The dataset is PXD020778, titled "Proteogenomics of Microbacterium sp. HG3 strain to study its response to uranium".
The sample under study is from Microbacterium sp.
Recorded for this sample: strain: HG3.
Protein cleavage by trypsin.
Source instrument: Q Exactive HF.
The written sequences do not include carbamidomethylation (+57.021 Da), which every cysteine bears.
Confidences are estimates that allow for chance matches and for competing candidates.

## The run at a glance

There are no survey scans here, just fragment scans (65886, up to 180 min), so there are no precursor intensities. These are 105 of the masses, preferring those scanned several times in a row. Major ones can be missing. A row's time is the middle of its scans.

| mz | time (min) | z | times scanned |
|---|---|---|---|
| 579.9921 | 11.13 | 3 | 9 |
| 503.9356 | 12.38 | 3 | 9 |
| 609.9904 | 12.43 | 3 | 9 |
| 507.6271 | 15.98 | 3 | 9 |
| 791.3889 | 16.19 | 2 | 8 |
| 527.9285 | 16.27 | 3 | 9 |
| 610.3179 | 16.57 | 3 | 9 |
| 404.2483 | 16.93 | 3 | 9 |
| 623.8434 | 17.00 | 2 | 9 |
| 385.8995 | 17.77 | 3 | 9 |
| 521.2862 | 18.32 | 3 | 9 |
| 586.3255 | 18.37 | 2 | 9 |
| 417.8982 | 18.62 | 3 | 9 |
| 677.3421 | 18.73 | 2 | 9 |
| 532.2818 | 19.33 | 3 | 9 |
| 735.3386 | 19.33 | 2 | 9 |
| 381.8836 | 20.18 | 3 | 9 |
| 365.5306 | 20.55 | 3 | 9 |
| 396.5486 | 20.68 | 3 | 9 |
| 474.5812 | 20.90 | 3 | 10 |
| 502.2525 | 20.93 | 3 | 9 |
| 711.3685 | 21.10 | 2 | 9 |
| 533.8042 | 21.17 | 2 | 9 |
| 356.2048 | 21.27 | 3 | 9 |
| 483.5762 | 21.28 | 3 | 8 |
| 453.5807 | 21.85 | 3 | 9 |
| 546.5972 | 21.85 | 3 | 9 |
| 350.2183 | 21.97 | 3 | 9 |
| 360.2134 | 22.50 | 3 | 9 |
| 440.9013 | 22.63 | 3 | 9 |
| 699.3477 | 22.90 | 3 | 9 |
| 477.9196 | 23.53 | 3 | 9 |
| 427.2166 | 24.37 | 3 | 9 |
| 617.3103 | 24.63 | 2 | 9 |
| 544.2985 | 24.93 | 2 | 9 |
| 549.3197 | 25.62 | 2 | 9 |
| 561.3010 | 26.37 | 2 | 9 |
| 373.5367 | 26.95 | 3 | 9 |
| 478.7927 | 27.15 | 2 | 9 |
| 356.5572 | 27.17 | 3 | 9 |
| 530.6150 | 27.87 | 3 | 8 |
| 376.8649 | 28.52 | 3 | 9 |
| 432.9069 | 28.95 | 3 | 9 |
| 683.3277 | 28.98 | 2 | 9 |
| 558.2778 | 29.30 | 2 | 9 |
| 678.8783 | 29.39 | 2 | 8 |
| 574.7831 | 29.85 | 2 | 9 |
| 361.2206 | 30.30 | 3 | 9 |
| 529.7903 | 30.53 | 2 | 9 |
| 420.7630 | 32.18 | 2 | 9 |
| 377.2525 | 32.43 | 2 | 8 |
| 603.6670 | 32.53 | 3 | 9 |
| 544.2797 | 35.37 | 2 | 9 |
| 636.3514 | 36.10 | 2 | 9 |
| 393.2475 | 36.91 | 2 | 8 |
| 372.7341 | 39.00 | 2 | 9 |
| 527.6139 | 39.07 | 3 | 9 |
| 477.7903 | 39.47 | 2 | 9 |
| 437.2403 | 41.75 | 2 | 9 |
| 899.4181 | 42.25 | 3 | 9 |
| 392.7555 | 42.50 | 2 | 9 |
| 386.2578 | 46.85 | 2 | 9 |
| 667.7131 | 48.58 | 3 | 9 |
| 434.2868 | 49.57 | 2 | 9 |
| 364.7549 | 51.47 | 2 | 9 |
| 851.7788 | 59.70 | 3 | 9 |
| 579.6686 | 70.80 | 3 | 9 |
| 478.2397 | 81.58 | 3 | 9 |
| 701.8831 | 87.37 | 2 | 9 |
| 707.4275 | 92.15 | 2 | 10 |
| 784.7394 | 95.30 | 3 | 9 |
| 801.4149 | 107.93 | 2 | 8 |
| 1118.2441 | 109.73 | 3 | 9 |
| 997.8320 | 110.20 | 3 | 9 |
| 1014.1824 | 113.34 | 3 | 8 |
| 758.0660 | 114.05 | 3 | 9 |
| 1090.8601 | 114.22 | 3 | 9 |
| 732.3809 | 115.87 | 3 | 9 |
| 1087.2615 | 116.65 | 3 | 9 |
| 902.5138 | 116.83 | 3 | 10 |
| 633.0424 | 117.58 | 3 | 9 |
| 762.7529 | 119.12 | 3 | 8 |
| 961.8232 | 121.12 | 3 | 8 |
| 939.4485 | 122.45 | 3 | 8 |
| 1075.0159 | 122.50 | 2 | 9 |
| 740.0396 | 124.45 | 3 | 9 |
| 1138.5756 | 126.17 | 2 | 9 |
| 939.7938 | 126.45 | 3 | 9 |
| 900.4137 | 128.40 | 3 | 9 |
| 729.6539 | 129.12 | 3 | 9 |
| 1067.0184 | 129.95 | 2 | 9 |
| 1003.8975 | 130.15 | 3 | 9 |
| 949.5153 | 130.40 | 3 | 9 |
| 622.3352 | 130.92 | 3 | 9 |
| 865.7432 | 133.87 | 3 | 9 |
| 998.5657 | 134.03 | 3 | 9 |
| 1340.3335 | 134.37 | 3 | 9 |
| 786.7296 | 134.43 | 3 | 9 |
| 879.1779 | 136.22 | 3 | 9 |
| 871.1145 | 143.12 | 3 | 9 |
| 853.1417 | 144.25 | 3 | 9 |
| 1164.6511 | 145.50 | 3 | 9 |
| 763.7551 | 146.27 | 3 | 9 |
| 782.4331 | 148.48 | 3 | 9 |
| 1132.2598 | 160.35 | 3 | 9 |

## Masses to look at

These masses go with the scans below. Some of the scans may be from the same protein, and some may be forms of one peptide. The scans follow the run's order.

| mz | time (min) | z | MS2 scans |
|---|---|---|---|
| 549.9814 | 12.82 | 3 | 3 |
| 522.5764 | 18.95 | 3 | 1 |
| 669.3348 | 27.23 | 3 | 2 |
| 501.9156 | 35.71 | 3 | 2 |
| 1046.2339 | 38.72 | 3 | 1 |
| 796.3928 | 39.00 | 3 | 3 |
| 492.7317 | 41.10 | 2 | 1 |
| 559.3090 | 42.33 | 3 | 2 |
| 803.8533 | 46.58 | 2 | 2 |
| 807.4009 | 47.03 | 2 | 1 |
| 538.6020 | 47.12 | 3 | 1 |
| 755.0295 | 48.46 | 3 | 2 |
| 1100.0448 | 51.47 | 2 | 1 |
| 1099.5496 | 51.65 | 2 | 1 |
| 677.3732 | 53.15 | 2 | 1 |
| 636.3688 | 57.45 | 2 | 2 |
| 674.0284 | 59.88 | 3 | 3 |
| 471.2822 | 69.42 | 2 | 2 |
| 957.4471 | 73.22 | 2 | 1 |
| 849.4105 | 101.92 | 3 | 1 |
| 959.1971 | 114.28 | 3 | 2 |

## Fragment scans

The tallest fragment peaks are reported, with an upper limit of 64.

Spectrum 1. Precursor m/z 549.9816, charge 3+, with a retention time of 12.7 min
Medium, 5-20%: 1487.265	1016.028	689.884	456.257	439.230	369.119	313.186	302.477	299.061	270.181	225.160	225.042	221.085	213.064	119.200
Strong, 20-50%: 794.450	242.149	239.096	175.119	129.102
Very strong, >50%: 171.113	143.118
Explained peaks:
| m/z | ion |
|---|---|
| 175.12 | y1 +R |
| 456.26 | y4 +PPS |
| 794.45 | y8 |
| 689.88 | y15++ |
| 171.11 | b2 +VA |
| 270.18 | b3 +V |
| 439.23 | y4-NH3 |
| 143.12 | a2 |
| 242.15 | internal AVA |
| 313.19 | internal AVAA |
Peptide call: VAVAAGTAGRPAAVPPSR [highly likely]
Protein: ATP-grasp domain-containing protein (NMQ05_06350, A0ACD4B9M2, Microbacterium maritypicum)

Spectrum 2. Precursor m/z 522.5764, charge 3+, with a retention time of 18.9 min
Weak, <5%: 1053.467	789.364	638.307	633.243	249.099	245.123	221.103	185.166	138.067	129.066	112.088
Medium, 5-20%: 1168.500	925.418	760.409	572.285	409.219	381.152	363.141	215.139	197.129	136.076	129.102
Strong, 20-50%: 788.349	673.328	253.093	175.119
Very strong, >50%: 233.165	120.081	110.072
Explained peaks:
| m/z | ion |
|---|---|
| 175.12 | y1 +R |
| 409.22 | y3 +FS |
| 572.29 | y4 +Y |
| 673.33 | y5 +T |
| 788.35 | y6 +D |
| 925.42 | y7 +H |
| 1053.47 | y8 +Q |
| 1168.50 | y9 +D |
| 245.12 | y2-NH3 |
| 233.17 | a2 |
| 253.09 | internal HD |
| 381.15 | internal HDQ |
| 110.07 | imm H |
| 112.09 | imm R-NH3 |
| 120.08 | imm F |
| 136.08 | imm Y |
Peptide call: FIHDQHDTYFSR [almost certain]
Protein: Alpha/beta hydrolase (NMQ05_09295, A0ACD4B152, Microbacterium maritypicum)

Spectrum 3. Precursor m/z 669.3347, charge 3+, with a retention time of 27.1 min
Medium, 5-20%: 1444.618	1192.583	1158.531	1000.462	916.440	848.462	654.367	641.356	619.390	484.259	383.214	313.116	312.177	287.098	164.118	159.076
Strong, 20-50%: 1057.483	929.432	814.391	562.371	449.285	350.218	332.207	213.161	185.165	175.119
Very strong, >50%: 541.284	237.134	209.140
Explained peaks:
| m/z | ion |
|---|---|
| 175.12 | y1 +R |
| 312.18 | y2 +H |
| 383.21 | y3 +A |
| 484.26 | y4 +T |
| 541.28 | y5 +G |
| 654.37 | y6 +I |
| 814.39 | y7 +C |
| 929.43 | y8 +D |
| 1000.46 | y9 +A |
| 1057.48 | y10 +G |
| 1158.53 | y11 +T |
| 1444.62 | y15 |
| 237.13 | b2 +HV |
| 350.22 | b3 +I |
| 449.29 | b4 +V |
| 562.37 | b5 +I |
| 619.39 | b6 +G |
| 848.46 | b9 +GGD |
| 1192.58 | b13 |
| 916.44 | b19++ |
| 332.21 | b3-H2O |
| 209.14 | a2 |
| 159.08 | internal TG |
| 185.17 | internal VI-CO |
| 213.16 | internal VI |
| 287.10 | internal GGGD |
Peptide call: HVIVIGGGDTGADCIGTAHR [almost certain]
Protein: Glutamate synthase subunit beta (NMQ05_08940, A0ACD4BB32, Microbacterium maritypicum)

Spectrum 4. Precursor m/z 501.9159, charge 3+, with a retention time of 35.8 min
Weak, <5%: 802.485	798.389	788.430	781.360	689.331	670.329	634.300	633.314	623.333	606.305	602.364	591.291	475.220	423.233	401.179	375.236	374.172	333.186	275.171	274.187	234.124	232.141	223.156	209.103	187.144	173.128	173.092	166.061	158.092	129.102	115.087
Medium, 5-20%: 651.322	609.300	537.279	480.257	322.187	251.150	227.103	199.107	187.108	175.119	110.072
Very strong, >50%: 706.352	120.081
Explained peaks:
| m/z | ion |
|---|---|
| 175.12 | y1 +R |
| 232.14 | y2 +G |
| 333.19 | y3 +T |
| 480.26 | y4 +F |
| 609.30 | y5 +E |
| 706.35 | y6 +P |
| 251.15 | b2 +LH |
| 322.19 | b3 +A |
| 423.23 | b4 +T |
| 537.28 | b5 +N |
| 651.32 | b6 +N |
| 798.39 | b7 +F |
| 158.09 | y1-NH3 |
| 591.29 | y5-H2O |
| 689.33 | y6-NH3 |
| 633.31 | b6-H2O |
| 634.30 | b6-NH3 |
| 781.36 | b7-NH3 |
| 223.16 | a2 |
| 173.09 | internal AT |
| 199.11 | internal PE-CO |
| 209.10 | internal HA |
| 227.10 | internal PE |
| 374.17 | internal FPE |
| 401.18 | internal ATNN |
| 475.22 | internal PEFT |
| 110.07 | imm H |
| 120.08 | imm F |
Peptide call: LHATNNFPEFTGR [almost certain]
Protein: Glutamate synthase subunit beta (NMQ05_08940, A0ACD4BB32, Microbacterium maritypicum)

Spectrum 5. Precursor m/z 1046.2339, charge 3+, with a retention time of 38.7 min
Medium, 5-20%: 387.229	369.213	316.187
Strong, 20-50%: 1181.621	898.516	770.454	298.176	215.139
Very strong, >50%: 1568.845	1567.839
Explained peaks:
| m/z | ion |
|---|---|
| 215.14 | b2 +TL |
| 1568.85 | b16 |
| 298.18 | internal LPS |
Peptide call: TLPSVATADTLASVLQSLEVGARDGDPIALR [about even]
Protein: Tyrosine recombinase XerC (xerC, A0A2T7WD16, Microbacterium testaceum), if the peptide is right

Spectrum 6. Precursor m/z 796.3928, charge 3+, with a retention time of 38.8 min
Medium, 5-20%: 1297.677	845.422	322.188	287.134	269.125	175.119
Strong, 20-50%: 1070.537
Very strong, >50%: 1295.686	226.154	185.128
Explained peaks:
| m/z | ion |
|---|---|
| 175.12 | y1 +R |
| 322.19 | y2 +F |
| 845.42 | y7 |
| 1070.54 | y9 +PQ |
| 1295.69 | y11 +PK |
| 185.13 | b2 +IA |
| 226.15 | internal PK |
| 287.13 | internal AGGT |
Peptide call: IAAGGTIDYDDPKPQGHSIEFR [highly likely]
Protein: ATP-grasp domain-containing protein (NMQ05_06350, A0ACD4B9M2, Microbacterium maritypicum)

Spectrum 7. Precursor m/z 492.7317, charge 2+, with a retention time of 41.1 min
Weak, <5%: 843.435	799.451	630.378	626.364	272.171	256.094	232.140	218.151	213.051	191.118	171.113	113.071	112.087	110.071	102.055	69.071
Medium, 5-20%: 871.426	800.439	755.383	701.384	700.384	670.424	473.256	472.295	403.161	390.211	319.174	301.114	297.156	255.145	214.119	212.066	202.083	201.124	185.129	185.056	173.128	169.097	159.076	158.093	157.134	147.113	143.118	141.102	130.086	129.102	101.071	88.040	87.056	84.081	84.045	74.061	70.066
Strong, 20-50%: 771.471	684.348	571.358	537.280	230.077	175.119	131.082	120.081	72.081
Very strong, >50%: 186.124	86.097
Explained peaks:
| m/z | ion |
|---|---|
| 175.12 | y1 +R |
| 232.14 | y2 +G |
| 319.17 | y3 +S |
| 390.21 | y4 +A |
| 537.28 | y5 +F |
| 684.35 | y6 +F |
| 755.38 | y7 +A |
| 230.08 | b2 +DN |
| 301.11 | b3 +A |
| 158.09 | y1-NH3 |
| 212.07 | b2-H2O |
| 213.05 | b2-NH3 |
| 88.04 | a1 |
| 202.08 | a2 |
| 87.06 | imm N |
| 112.09 | imm R-NH3 |
| 120.08 | imm F |
Peptide call: DNAFFASGR [almost certain]

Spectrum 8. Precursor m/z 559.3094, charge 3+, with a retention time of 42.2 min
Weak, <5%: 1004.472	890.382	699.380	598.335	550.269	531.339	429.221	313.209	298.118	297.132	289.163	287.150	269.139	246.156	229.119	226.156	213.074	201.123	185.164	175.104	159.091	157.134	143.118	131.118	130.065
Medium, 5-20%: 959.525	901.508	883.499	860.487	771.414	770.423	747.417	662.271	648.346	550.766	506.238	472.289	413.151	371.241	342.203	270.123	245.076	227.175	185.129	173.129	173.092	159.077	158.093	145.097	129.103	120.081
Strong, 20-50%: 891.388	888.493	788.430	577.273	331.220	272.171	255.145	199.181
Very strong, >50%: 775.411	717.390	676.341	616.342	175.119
Explained peaks:
| m/z | ion |
|---|---|
| 175.12 | y1 +R |
| 272.17 | y2 +P |
| 371.24 | y3 +V |
| 472.29 | y4 +T |
| 616.34 | y6 +GS |
| 717.39 | y7 +T |
| 788.43 | y8 +A |
| 901.51 | y9 +I |
| 506.24 | b4 |
| 577.27 | b5 +A |
| 676.34 | b6 +V |
| 775.41 | b7 +V |
| 888.49 | b8 +I |
| 959.53 | b9 +A |
| 158.09 | y1-NH3 |
| 255.15 | y2-NH3 |
| 598.34 | y6-H2O |
| 699.38 | y7-H2O |
| 770.42 | y8-H2O |
| 883.50 | y9-H2O |
| 648.35 | a6 |
| 747.42 | a7 |
| 145.10 | internal AT-CO |
| 157.13 | internal IA-CO |
| 159.08 | internal TG |
| 173.09 | internal AT |
| 173.13 | internal TV-CO |
| 185.13 | internal IA |
| 201.12 | internal TV |
Peptide call: ARYDAVVIATGSTVPR [almost certain]
Protein: Glutamate synthase subunit beta (NMQ05_08940, A0ACD4BB32, Microbacterium maritypicum)

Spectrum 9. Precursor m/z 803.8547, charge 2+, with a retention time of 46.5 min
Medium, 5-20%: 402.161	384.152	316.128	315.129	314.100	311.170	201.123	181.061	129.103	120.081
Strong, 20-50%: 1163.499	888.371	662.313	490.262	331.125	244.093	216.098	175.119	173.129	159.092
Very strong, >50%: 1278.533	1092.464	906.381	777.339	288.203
Explained peaks:
| m/z | ion |
|---|---|
| 175.12 | y1 +R |
| 288.20 | y2 +L |
| 490.26 | y4 +SD |
| 662.31 | y6 +GD |
| 777.34 | y7 +D |
| 906.38 | y8 +E |
| 1092.46 | y9 +W |
| 1163.50 | y10 +A |
| 1278.53 | y11 +D |
| 201.12 | b2 +IS |
| 888.37 | y8-H2O |
| 311.17 | b3-H2O |
| 173.13 | a2 |
| 216.10 | internal SQ |
| 244.09 | internal QD |
| 315.13 | internal QDA |
| 316.13 | internal WE |
| 331.13 | internal SQD |
| 402.16 | internal SQDA |
| 159.09 | imm W |
Peptide call: ISQDAWEDGDSDLR [almost certain]

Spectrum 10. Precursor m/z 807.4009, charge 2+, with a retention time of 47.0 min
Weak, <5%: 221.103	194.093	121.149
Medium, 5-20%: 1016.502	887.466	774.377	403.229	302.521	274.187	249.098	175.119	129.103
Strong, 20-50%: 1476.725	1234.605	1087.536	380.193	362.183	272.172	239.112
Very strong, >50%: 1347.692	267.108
Explained peaks:
| m/z | ion |
|---|---|
| 175.12 | y1 +R |
| 274.19 | y2 +V |
| 403.23 | y3 +E |
| 774.38 | y6 +QQD |
| 887.47 | y7 +L |
| 1016.50 | y8 +E |
| 1087.54 | y9 +A |
| 1234.61 | y10 +F |
| 1347.69 | y11 +I |
| 1476.73 | y12 +E |
| 267.11 | b2 +HE |
| 380.19 | b3 +I |
| 249.10 | b2-H2O |
| 362.18 | b3-H2O |
| 239.11 | a2 |
Peptide call: HEIFAELQQDEVR [almost certain]

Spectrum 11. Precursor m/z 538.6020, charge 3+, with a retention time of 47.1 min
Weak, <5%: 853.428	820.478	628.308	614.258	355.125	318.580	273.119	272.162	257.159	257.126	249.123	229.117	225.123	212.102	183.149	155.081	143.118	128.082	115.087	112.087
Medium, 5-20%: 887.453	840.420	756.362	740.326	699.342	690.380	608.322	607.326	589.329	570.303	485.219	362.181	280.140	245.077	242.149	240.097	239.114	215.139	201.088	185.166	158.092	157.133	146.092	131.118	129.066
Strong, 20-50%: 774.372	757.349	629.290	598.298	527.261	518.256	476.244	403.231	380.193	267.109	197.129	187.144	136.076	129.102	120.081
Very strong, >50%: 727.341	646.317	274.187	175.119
Same neutral mass as scan 10, in a different charge state and at about the same time. Shared peaks include that scan's b2, b3, y1, y2, y3, y6 and y7.
Explained peaks:
| m/z | ion |
|---|---|
| 175.12 | y1 +R |
| 274.19 | y2 +V |
| 403.23 | y3 +E |
| 518.26 | y4 +D |
| 646.32 | y5 +Q |
| 774.37 | y6 +Q |
| 887.45 | y7 +L |
| 267.11 | b2 +HE |
| 380.19 | b3 +I |
| 527.26 | b4 +F |
| 598.30 | b5 +A |
| 727.34 | b6 +E |
| 840.42 | b7 +L |
| 158.09 | y1-NH3 |
| 257.16 | y2-NH3 |
| 628.31 | y5-H2O |
| 629.29 | y5-NH3 |
| 756.36 | y6-H2O |
| 757.35 | y6-NH3 |
| 362.18 | b3-H2O |
| 239.11 | a2 |
| 570.30 | a5 |
| 699.34 | a6 |
| 201.09 | internal AE |
| 229.12 | internal EV |
| 242.15 | internal LQ |
| 245.08 | internal DE |
| 257.13 | internal QQ |
| 112.09 | imm R-NH3 |
| 120.08 | imm F |
Peptide call: HEIFAELQQDEVR [almost certain]

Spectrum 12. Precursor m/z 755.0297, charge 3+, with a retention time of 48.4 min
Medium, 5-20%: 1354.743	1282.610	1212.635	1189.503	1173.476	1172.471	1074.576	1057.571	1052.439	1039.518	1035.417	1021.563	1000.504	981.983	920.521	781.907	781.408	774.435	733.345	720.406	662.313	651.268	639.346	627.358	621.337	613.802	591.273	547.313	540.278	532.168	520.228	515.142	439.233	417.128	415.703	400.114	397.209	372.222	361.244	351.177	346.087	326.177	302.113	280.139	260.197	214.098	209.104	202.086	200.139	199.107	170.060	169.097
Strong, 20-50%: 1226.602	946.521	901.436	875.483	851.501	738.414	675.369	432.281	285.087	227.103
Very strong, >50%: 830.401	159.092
Explained peaks:
| m/z | ion |
|---|---|
| 260.20 | y2 +LK |
| 361.24 | y3 +T |
| 432.28 | y4 +A |
| 547.31 | y5 +D |
| 675.37 | y7 +GA |
| 774.44 | y8 +V |
| 875.48 | y9 +T |
| 946.52 | y10 +A |
| 1074.58 | y11 +Q |
| 781.41 | y16++ |
| 302.11 | b2 +WD |
| 532.17 | b4 +DD |
| 1052.44 | b10 |
| 1189.50 | b11 +H |
| 280.14 | internal HAA |
| 346.09 | internal DDD |
| 351.18 | internal HAAA |
| 417.13 | internal DDDA |
| 159.09 | imm W |
| 781.91 | y16++ isotope |
Peptide call: WDDDAVHAAAHQATVGADATLK [almost certain]
Probable second peptide in the scan: TSHITVVLSTPEVAPAAAGDSNK, 3+, precursor 755.73. Ions: b4 439.23, b5 540.28, y6 591.27, b6 639.35, y7 662.31, y8 733.35, b7 738.41, y9 830.40, b8 851.50, y10 901.44, y11 1000.50, y13 1226.60

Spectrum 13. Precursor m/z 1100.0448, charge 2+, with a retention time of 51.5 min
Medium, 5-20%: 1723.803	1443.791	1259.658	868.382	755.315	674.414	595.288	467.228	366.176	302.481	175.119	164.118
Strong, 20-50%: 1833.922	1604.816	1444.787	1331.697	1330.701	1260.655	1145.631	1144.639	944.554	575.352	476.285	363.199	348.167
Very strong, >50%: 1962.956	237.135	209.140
Explained peaks: nothing assigned
Peptide call: no peptide assigned

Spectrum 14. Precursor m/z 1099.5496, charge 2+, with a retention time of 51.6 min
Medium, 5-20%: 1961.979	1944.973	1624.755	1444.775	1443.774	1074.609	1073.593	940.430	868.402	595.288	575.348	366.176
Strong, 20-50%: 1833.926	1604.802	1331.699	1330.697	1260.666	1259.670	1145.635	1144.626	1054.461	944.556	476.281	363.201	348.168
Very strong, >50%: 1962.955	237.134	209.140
Explained peaks:
| m/z | ion |
|---|---|
| 363.20 | y3 +STR |
| 476.28 | y4 +I |
| 575.35 | y5 +V |
| 944.56 | y9 |
| 1073.59 | y10 +E |
| 1144.63 | y11 +A |
| 1259.67 | y12 +D |
| 1330.70 | y13 +A |
| 1443.77 | y14 +L |
| 1961.98 | y18 |
| 237.13 | b2 +HV |
| 366.18 | b3 +E |
| 595.29 | b5 +TQ |
| 868.40 | b7 +CL |
| 1054.46 | b9 +AD |
| 348.17 | b3-H2O |
| 209.14 | a2 |
| 1145.64 | y11 isotope |
| 1260.67 | y12 isotope |
| 1331.70 | y13 isotope |
| 1444.78 | y14 isotope |
Peptide call: HVETQCLADAEGNVVVISTR [almost certain]
Protein: a variant or close relative of ATP-grasp domain-containing protein (NMQ05_06350, A0ACD4B9M2, Microbacterium maritypicum)

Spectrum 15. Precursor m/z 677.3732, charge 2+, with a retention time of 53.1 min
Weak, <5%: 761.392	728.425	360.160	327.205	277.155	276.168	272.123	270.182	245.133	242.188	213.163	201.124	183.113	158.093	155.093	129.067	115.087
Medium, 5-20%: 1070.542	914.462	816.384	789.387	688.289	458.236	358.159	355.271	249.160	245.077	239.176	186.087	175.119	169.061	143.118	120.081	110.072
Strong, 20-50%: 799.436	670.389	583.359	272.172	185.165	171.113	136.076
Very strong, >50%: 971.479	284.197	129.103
Explained peaks:
| m/z | ion |
|---|---|
| 175.12 | y1 +R |
| 276.17 | y2 +T |
| 583.36 | y5 +PPI |
| 670.39 | y6 +S |
| 799.44 | y7 +E |
| 914.46 | y8 +D |
| 971.48 | y9 +G |
| 1070.54 | y10 +V |
| 171.11 | b2 +LG |
| 284.20 | b3 +L |
| 158.09 | y1-NH3 |
| 143.12 | a2 |
| 245.08 | internal DE |
| 270.18 | internal GLV |
| 272.12 | internal VGD |
| 327.21 | internal GLVG |
Peptide call: LGLVGDESPPITR [almost certain]

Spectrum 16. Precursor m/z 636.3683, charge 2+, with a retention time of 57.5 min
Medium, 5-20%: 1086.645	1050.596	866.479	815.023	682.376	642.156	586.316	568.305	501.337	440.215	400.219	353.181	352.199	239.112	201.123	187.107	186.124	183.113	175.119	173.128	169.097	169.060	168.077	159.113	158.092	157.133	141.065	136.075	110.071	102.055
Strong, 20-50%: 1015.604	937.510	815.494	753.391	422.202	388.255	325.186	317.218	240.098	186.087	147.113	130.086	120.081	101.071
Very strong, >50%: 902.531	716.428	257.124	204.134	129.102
Explained peaks:
| m/z | ion |
|---|---|
| 147.11 | y1 +K |
| 204.13 | y2 +G |
| 317.22 | y3 +I |
| 388.26 | y4 +A |
| 501.34 | y5 +L |
| 716.43 | y7 +TN |
| 815.49 | y8 +V |
| 902.53 | y9 +S |
| 1015.60 | y10 +L |
| 1086.65 | y11 +A |
| 186.09 | b2 +QG |
| 257.12 | b3 +A |
| 129.10 | y1-H2O |
| 130.09 | y1-NH3 |
| 186.12 | y2-H2O |
| 187.11 | y2-NH3 |
| 168.08 | b2-H2O |
| 169.06 | b2-NH3 |
| 239.11 | b3-H2O |
| 240.10 | b3-NH3 |
| 352.20 | b4-H2O |
| 353.18 | b4-NH3 |
| 440.22 | b5-NH3 |
| 753.39 | b8-H2O |
| 866.48 | b9-H2O |
| 937.51 | b10-H2O |
| 1050.60 | b11-H2O |
| 101.07 | a1 |
| 158.09 | a2 |
| 173.13 | internal LS-CO |
| 183.11 | internal LS-H2O |
| 201.12 | internal LS |
| 400.22 | internal TNLA |
Peptide call: QGALSVTNLAIGK [almost certain]
Protein: Glutamate synthase subunit beta (NMQ05_08940, A0ACD4BB32, Microbacterium maritypicum)

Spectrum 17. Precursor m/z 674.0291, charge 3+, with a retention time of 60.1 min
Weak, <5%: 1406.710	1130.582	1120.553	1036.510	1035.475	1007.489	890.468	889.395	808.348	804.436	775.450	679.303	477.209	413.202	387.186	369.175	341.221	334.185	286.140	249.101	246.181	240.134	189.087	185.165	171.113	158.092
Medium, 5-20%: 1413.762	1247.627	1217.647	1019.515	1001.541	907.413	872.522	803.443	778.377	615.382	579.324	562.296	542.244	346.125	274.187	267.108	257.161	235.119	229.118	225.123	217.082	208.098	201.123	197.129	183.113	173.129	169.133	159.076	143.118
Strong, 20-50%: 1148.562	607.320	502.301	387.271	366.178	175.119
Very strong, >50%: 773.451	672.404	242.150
Explained peaks:
| m/z | ion |
|---|---|
| 175.12 | y1 +R |
| 274.19 | y2 +V |
| 387.27 | y3 +L |
| 502.30 | y4 +D |
| 615.38 | y5 +I |
| 672.40 | y6 +G |
| 773.45 | y7 +T |
| 872.52 | y8 +V |
| 1217.65 | y11 +SEE |
| 1413.76 | y13 +PV |
| 242.15 | b2 +LQ |
| 341.22 | b3 +V |
| 607.32 | b5 +EH |
| 803.44 | b7 +PV |
| 890.47 | b8 +S |
| 1019.52 | b9 +E |
| 1148.56 | b10 +E |
| 1247.63 | b11 +V |
| 158.09 | y1-NH3 |
| 257.16 | y2-NH3 |
| 225.12 | b2-NH3 |
| 579.32 | a5 |
| 775.45 | a7 |
| 143.12 | internal GI-CO |
| 159.08 | internal TG |
| 169.13 | internal PV-CO |
| 171.11 | internal GI |
| 173.13 | internal VT-CO |
| 183.11 | internal VT-H2O |
| 189.09 | internal SE-CO |
| 197.13 | internal PV |
| 201.12 | internal VT |
| 217.08 | internal SE |
| 229.12 | internal VE |
| 235.12 | internal HP |
| 267.11 | internal EH |
| 286.14 | internal GID |
| 334.19 | internal HPV |
| 346.13 | internal SEE |
| 366.18 | internal VEH |
| 387.19 | internal EVTG |
| 413.20 | internal PVSE |
| 542.24 | internal PVSEE |
Peptide call: LQVEHPVSEEVTGIDLVR [more likely than not]; or LQVEHPVSEEVTGLDLVR [less likely]
Mass alone cannot separate the I and L versions.
Protein: ATP-grasp domain-containing protein (NMQ05_06350, A0ACD4B9M2, Microbacterium maritypicum)

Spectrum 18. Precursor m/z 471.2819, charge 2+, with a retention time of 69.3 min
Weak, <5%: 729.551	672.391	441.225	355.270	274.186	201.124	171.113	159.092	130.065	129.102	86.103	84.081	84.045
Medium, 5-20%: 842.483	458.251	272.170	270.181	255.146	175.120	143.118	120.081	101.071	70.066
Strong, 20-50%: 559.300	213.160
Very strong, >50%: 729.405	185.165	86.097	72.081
Explained peaks:
| m/z | ion |
|---|---|
| 175.12 | y1 +R |
| 272.17 | y2 +P |
| 458.25 | y3 +W |
| 559.30 | y4 +T |
| 729.41 | y6 +GI |
| 842.48 | y7 +L |
| 213.16 | b2 +VL |
| 270.18 | b3 +G |
| 255.15 | y2-NH3 |
| 441.23 | y3-NH3 |
| 185.17 | a2 |
| 143.12 | internal LG-CO |
| 171.11 | internal LG |
| 70.07 | imm P |
| 72.08 | imm V |
| 86.10 | imm L/I |
| 159.09 | imm W |
Peptide call: VLGITWPR [almost certain]

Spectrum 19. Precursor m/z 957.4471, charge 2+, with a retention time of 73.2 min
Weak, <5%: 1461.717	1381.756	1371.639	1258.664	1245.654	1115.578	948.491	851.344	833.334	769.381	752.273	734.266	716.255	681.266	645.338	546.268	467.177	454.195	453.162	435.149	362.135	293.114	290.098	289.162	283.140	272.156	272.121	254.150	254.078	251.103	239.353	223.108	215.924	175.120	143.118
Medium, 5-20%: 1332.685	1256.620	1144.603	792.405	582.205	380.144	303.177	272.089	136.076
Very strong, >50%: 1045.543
Explained peaks:
| m/z | ion |
|---|---|
| 175.12 | y1 +R |
| 303.18 | y3 +AG |
| 546.27 | y6 +AGD |
| 645.34 | y7 +V |
| 792.41 | y8 +F |
| 948.49 | y10 +GV |
| 1045.54 | y11 +P |
| 1144.60 | y12 +V |
| 1245.65 | y13 +T |
| 1332.69 | y14 +S |
| 1461.72 | y15 +E |
| 290.10 | b3 +DSS |
| 453.16 | b4 +Y |
| 582.21 | b5 +E |
| 272.09 | b3-H2O |
| 435.15 | b4-H2O |
| 752.27 | b7-H2O |
| 851.34 | b8-H2O |
| 223.11 | internal SY-CO |
| 251.10 | internal SY |
| 254.15 | internal VPG |
| 293.11 | internal YE |
| 362.14 | internal SYE-H2O |
| 380.14 | internal SYE |
| 467.18 | internal SSYE |
| 136.08 | imm Y |
Peptide call: DSSYESTVPGVFVAGDAGR [almost certain]
Protein: Glutamate synthase subunit beta (NMQ05_08940, A0ACD4BB32, Microbacterium maritypicum)

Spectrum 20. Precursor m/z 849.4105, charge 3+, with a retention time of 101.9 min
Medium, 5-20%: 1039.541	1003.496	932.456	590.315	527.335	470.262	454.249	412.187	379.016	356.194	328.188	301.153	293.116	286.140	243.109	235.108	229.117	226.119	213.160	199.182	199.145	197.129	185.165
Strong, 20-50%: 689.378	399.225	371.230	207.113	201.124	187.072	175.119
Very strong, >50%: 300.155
Explained peaks: nothing assigned
Peptide call: unknown

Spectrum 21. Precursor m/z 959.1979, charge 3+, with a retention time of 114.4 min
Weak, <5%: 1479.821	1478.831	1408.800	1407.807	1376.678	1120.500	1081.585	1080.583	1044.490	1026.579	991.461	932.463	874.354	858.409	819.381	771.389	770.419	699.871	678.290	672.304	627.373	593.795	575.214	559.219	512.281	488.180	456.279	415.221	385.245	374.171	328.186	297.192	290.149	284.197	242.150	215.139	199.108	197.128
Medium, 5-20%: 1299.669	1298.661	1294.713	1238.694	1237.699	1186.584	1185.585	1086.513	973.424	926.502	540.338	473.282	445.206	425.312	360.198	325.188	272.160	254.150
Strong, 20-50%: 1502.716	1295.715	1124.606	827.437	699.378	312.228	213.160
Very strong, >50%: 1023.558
Explained peaks:
| m/z | ion |
|---|---|
| 360.20 | y4 |
| 473.28 | y5 +I |
| 699.38 | y7 +PE |
| 770.42 | y8 +A |
| 827.44 | y9 +G |
| 926.50 | y10 +V |
| 1023.56 | y11 +P |
| 512.28 | y11++ |
| 1124.61 | y12 +T |
| 1237.70 | y13 +I |
| 1294.71 | y14 +G |
| 1407.81 | y15 +L |
| 1478.83 | y16 +A |
| 213.16 | b2 +IV |
| 312.23 | b3 +V |
| 425.31 | b4 +L |
| 540.34 | b5 +D |
| 627.37 | b6 +S |
| 1185.59 | b11 |
| 1298.66 | b12 +L |
| 197.13 | internal PV |
| 199.11 | internal TP |
| 215.14 | internal IT |
| 242.15 | internal ALG |
| 254.15 | internal PVG |
| 272.16 | internal GIT |
| 284.20 | internal ALV |
| 325.19 | internal PVGA |
| 328.19 | internal VLD |
| 385.25 | internal LGIT |
| 415.22 | internal VLDS |
| 488.18 | internal PQM(ox)D |
| 559.22 | internal PQM(ox)DA |
| 672.30 | internal PQM(ox)DAL |
| 1186.58 | b11 isotope |
| 1238.69 | y13 isotope |
| 1295.72 | y14 isotope |
| 1299.67 | b12 isotope |
| 1408.80 | y15 isotope |
Peptide call: IVVLDSPQM(ox)DALVALGITPVGAPEIGAGR [highly likely]
Protein: Iron-siderophore ABC transporter substrate-binding protein (PWF71_01605, A0AAJ5VBY4, Microbacterium maritypicum)
Probable second peptide in the scan: APFEPMPAGVEHIPATIEALEAAMDDR, 3+, precursor 960.13. Ions: b4 445.21, y6 678.29, y10 1120.50, y14 1502.72

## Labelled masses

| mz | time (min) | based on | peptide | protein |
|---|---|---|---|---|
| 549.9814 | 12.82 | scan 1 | VAVAAGTAGRPAAVPPSR | ATP-grasp domain-containing protein (A0ACD4B9M2) |
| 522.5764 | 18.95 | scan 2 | FIHDQHDTYFSR | Alpha/beta hydrolase (A0ACD4B152) |
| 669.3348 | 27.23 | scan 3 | HVIVIGGGDTGADCIGTAHR | Glutamate synthase subunit beta (A0ACD4BB32) |
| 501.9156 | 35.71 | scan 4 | LHATNNFPEFTGR | Glutamate synthase subunit beta (A0ACD4BB32) |
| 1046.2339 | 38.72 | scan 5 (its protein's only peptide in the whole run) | TLPSVATADTLASVLQSLEVGARDGDPIALR (uncertain) | xerC, if the peptide is right (rests on one peptide) |
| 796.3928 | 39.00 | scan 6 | IAAGGTIDYDDPKPQGHSIEFR | ATP-grasp domain-containing protein (A0ACD4B9M2) |
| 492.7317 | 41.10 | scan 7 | DNAFFASGR | - |
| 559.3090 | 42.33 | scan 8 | ARYDAVVIATGSTVPR | Glutamate synthase subunit beta (A0ACD4BB32) |
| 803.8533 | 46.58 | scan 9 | ISQDAWEDGDSDLR | - |
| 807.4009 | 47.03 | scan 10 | HEIFAELQQDEVR | - |
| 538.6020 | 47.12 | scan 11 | HEIFAELQQDEVR | - |
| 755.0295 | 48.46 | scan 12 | WDDDAVHAAAHQATVGADATLK | - |
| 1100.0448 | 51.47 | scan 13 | unknown | - |
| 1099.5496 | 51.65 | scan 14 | HVETQCLADAEGNVVVISTR | a variant or close relative of ATP-grasp domain-containing protein (A0ACD4B9M2) |
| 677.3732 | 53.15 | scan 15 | LGLVGDESPPITR | - |
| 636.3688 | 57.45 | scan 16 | QGALSVTNLAIGK | Glutamate synthase subunit beta (A0ACD4BB32) |
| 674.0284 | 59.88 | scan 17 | LQVEHPVSEEVTGIDLVR (I or L uncertain) | ATP-grasp domain-containing protein (A0ACD4B9M2) |
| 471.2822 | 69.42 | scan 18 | VLGITWPR | - |
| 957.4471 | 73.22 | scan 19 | DSSYESTVPGVFVAGDAGR | Glutamate synthase subunit beta (A0ACD4BB32) |
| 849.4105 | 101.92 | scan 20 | unknown | - |
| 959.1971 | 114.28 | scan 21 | IVVLDSPQM(ox)DALVALGITPVGAPEIGAGR | Iron-siderophore ABC transporter substrate-binding protein (A0AAJ5VBY4) |

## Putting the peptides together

- Scans 1, 6, 14 and 17: 4 peptides of ATP-grasp domain-containing protein (NMQ05_06350, A0ACD4B9M2, Microbacterium maritypicum) or of its close relatives.
- Scans 3, 4, 8, 16 and 19: 5 peptides of Glutamate synthase subunit beta (NMQ05_08940, A0ACD4BB32, Microbacterium maritypicum). These scans cover residues 84-96, 228-243, 284-316 and 425-443 of its 488 residues.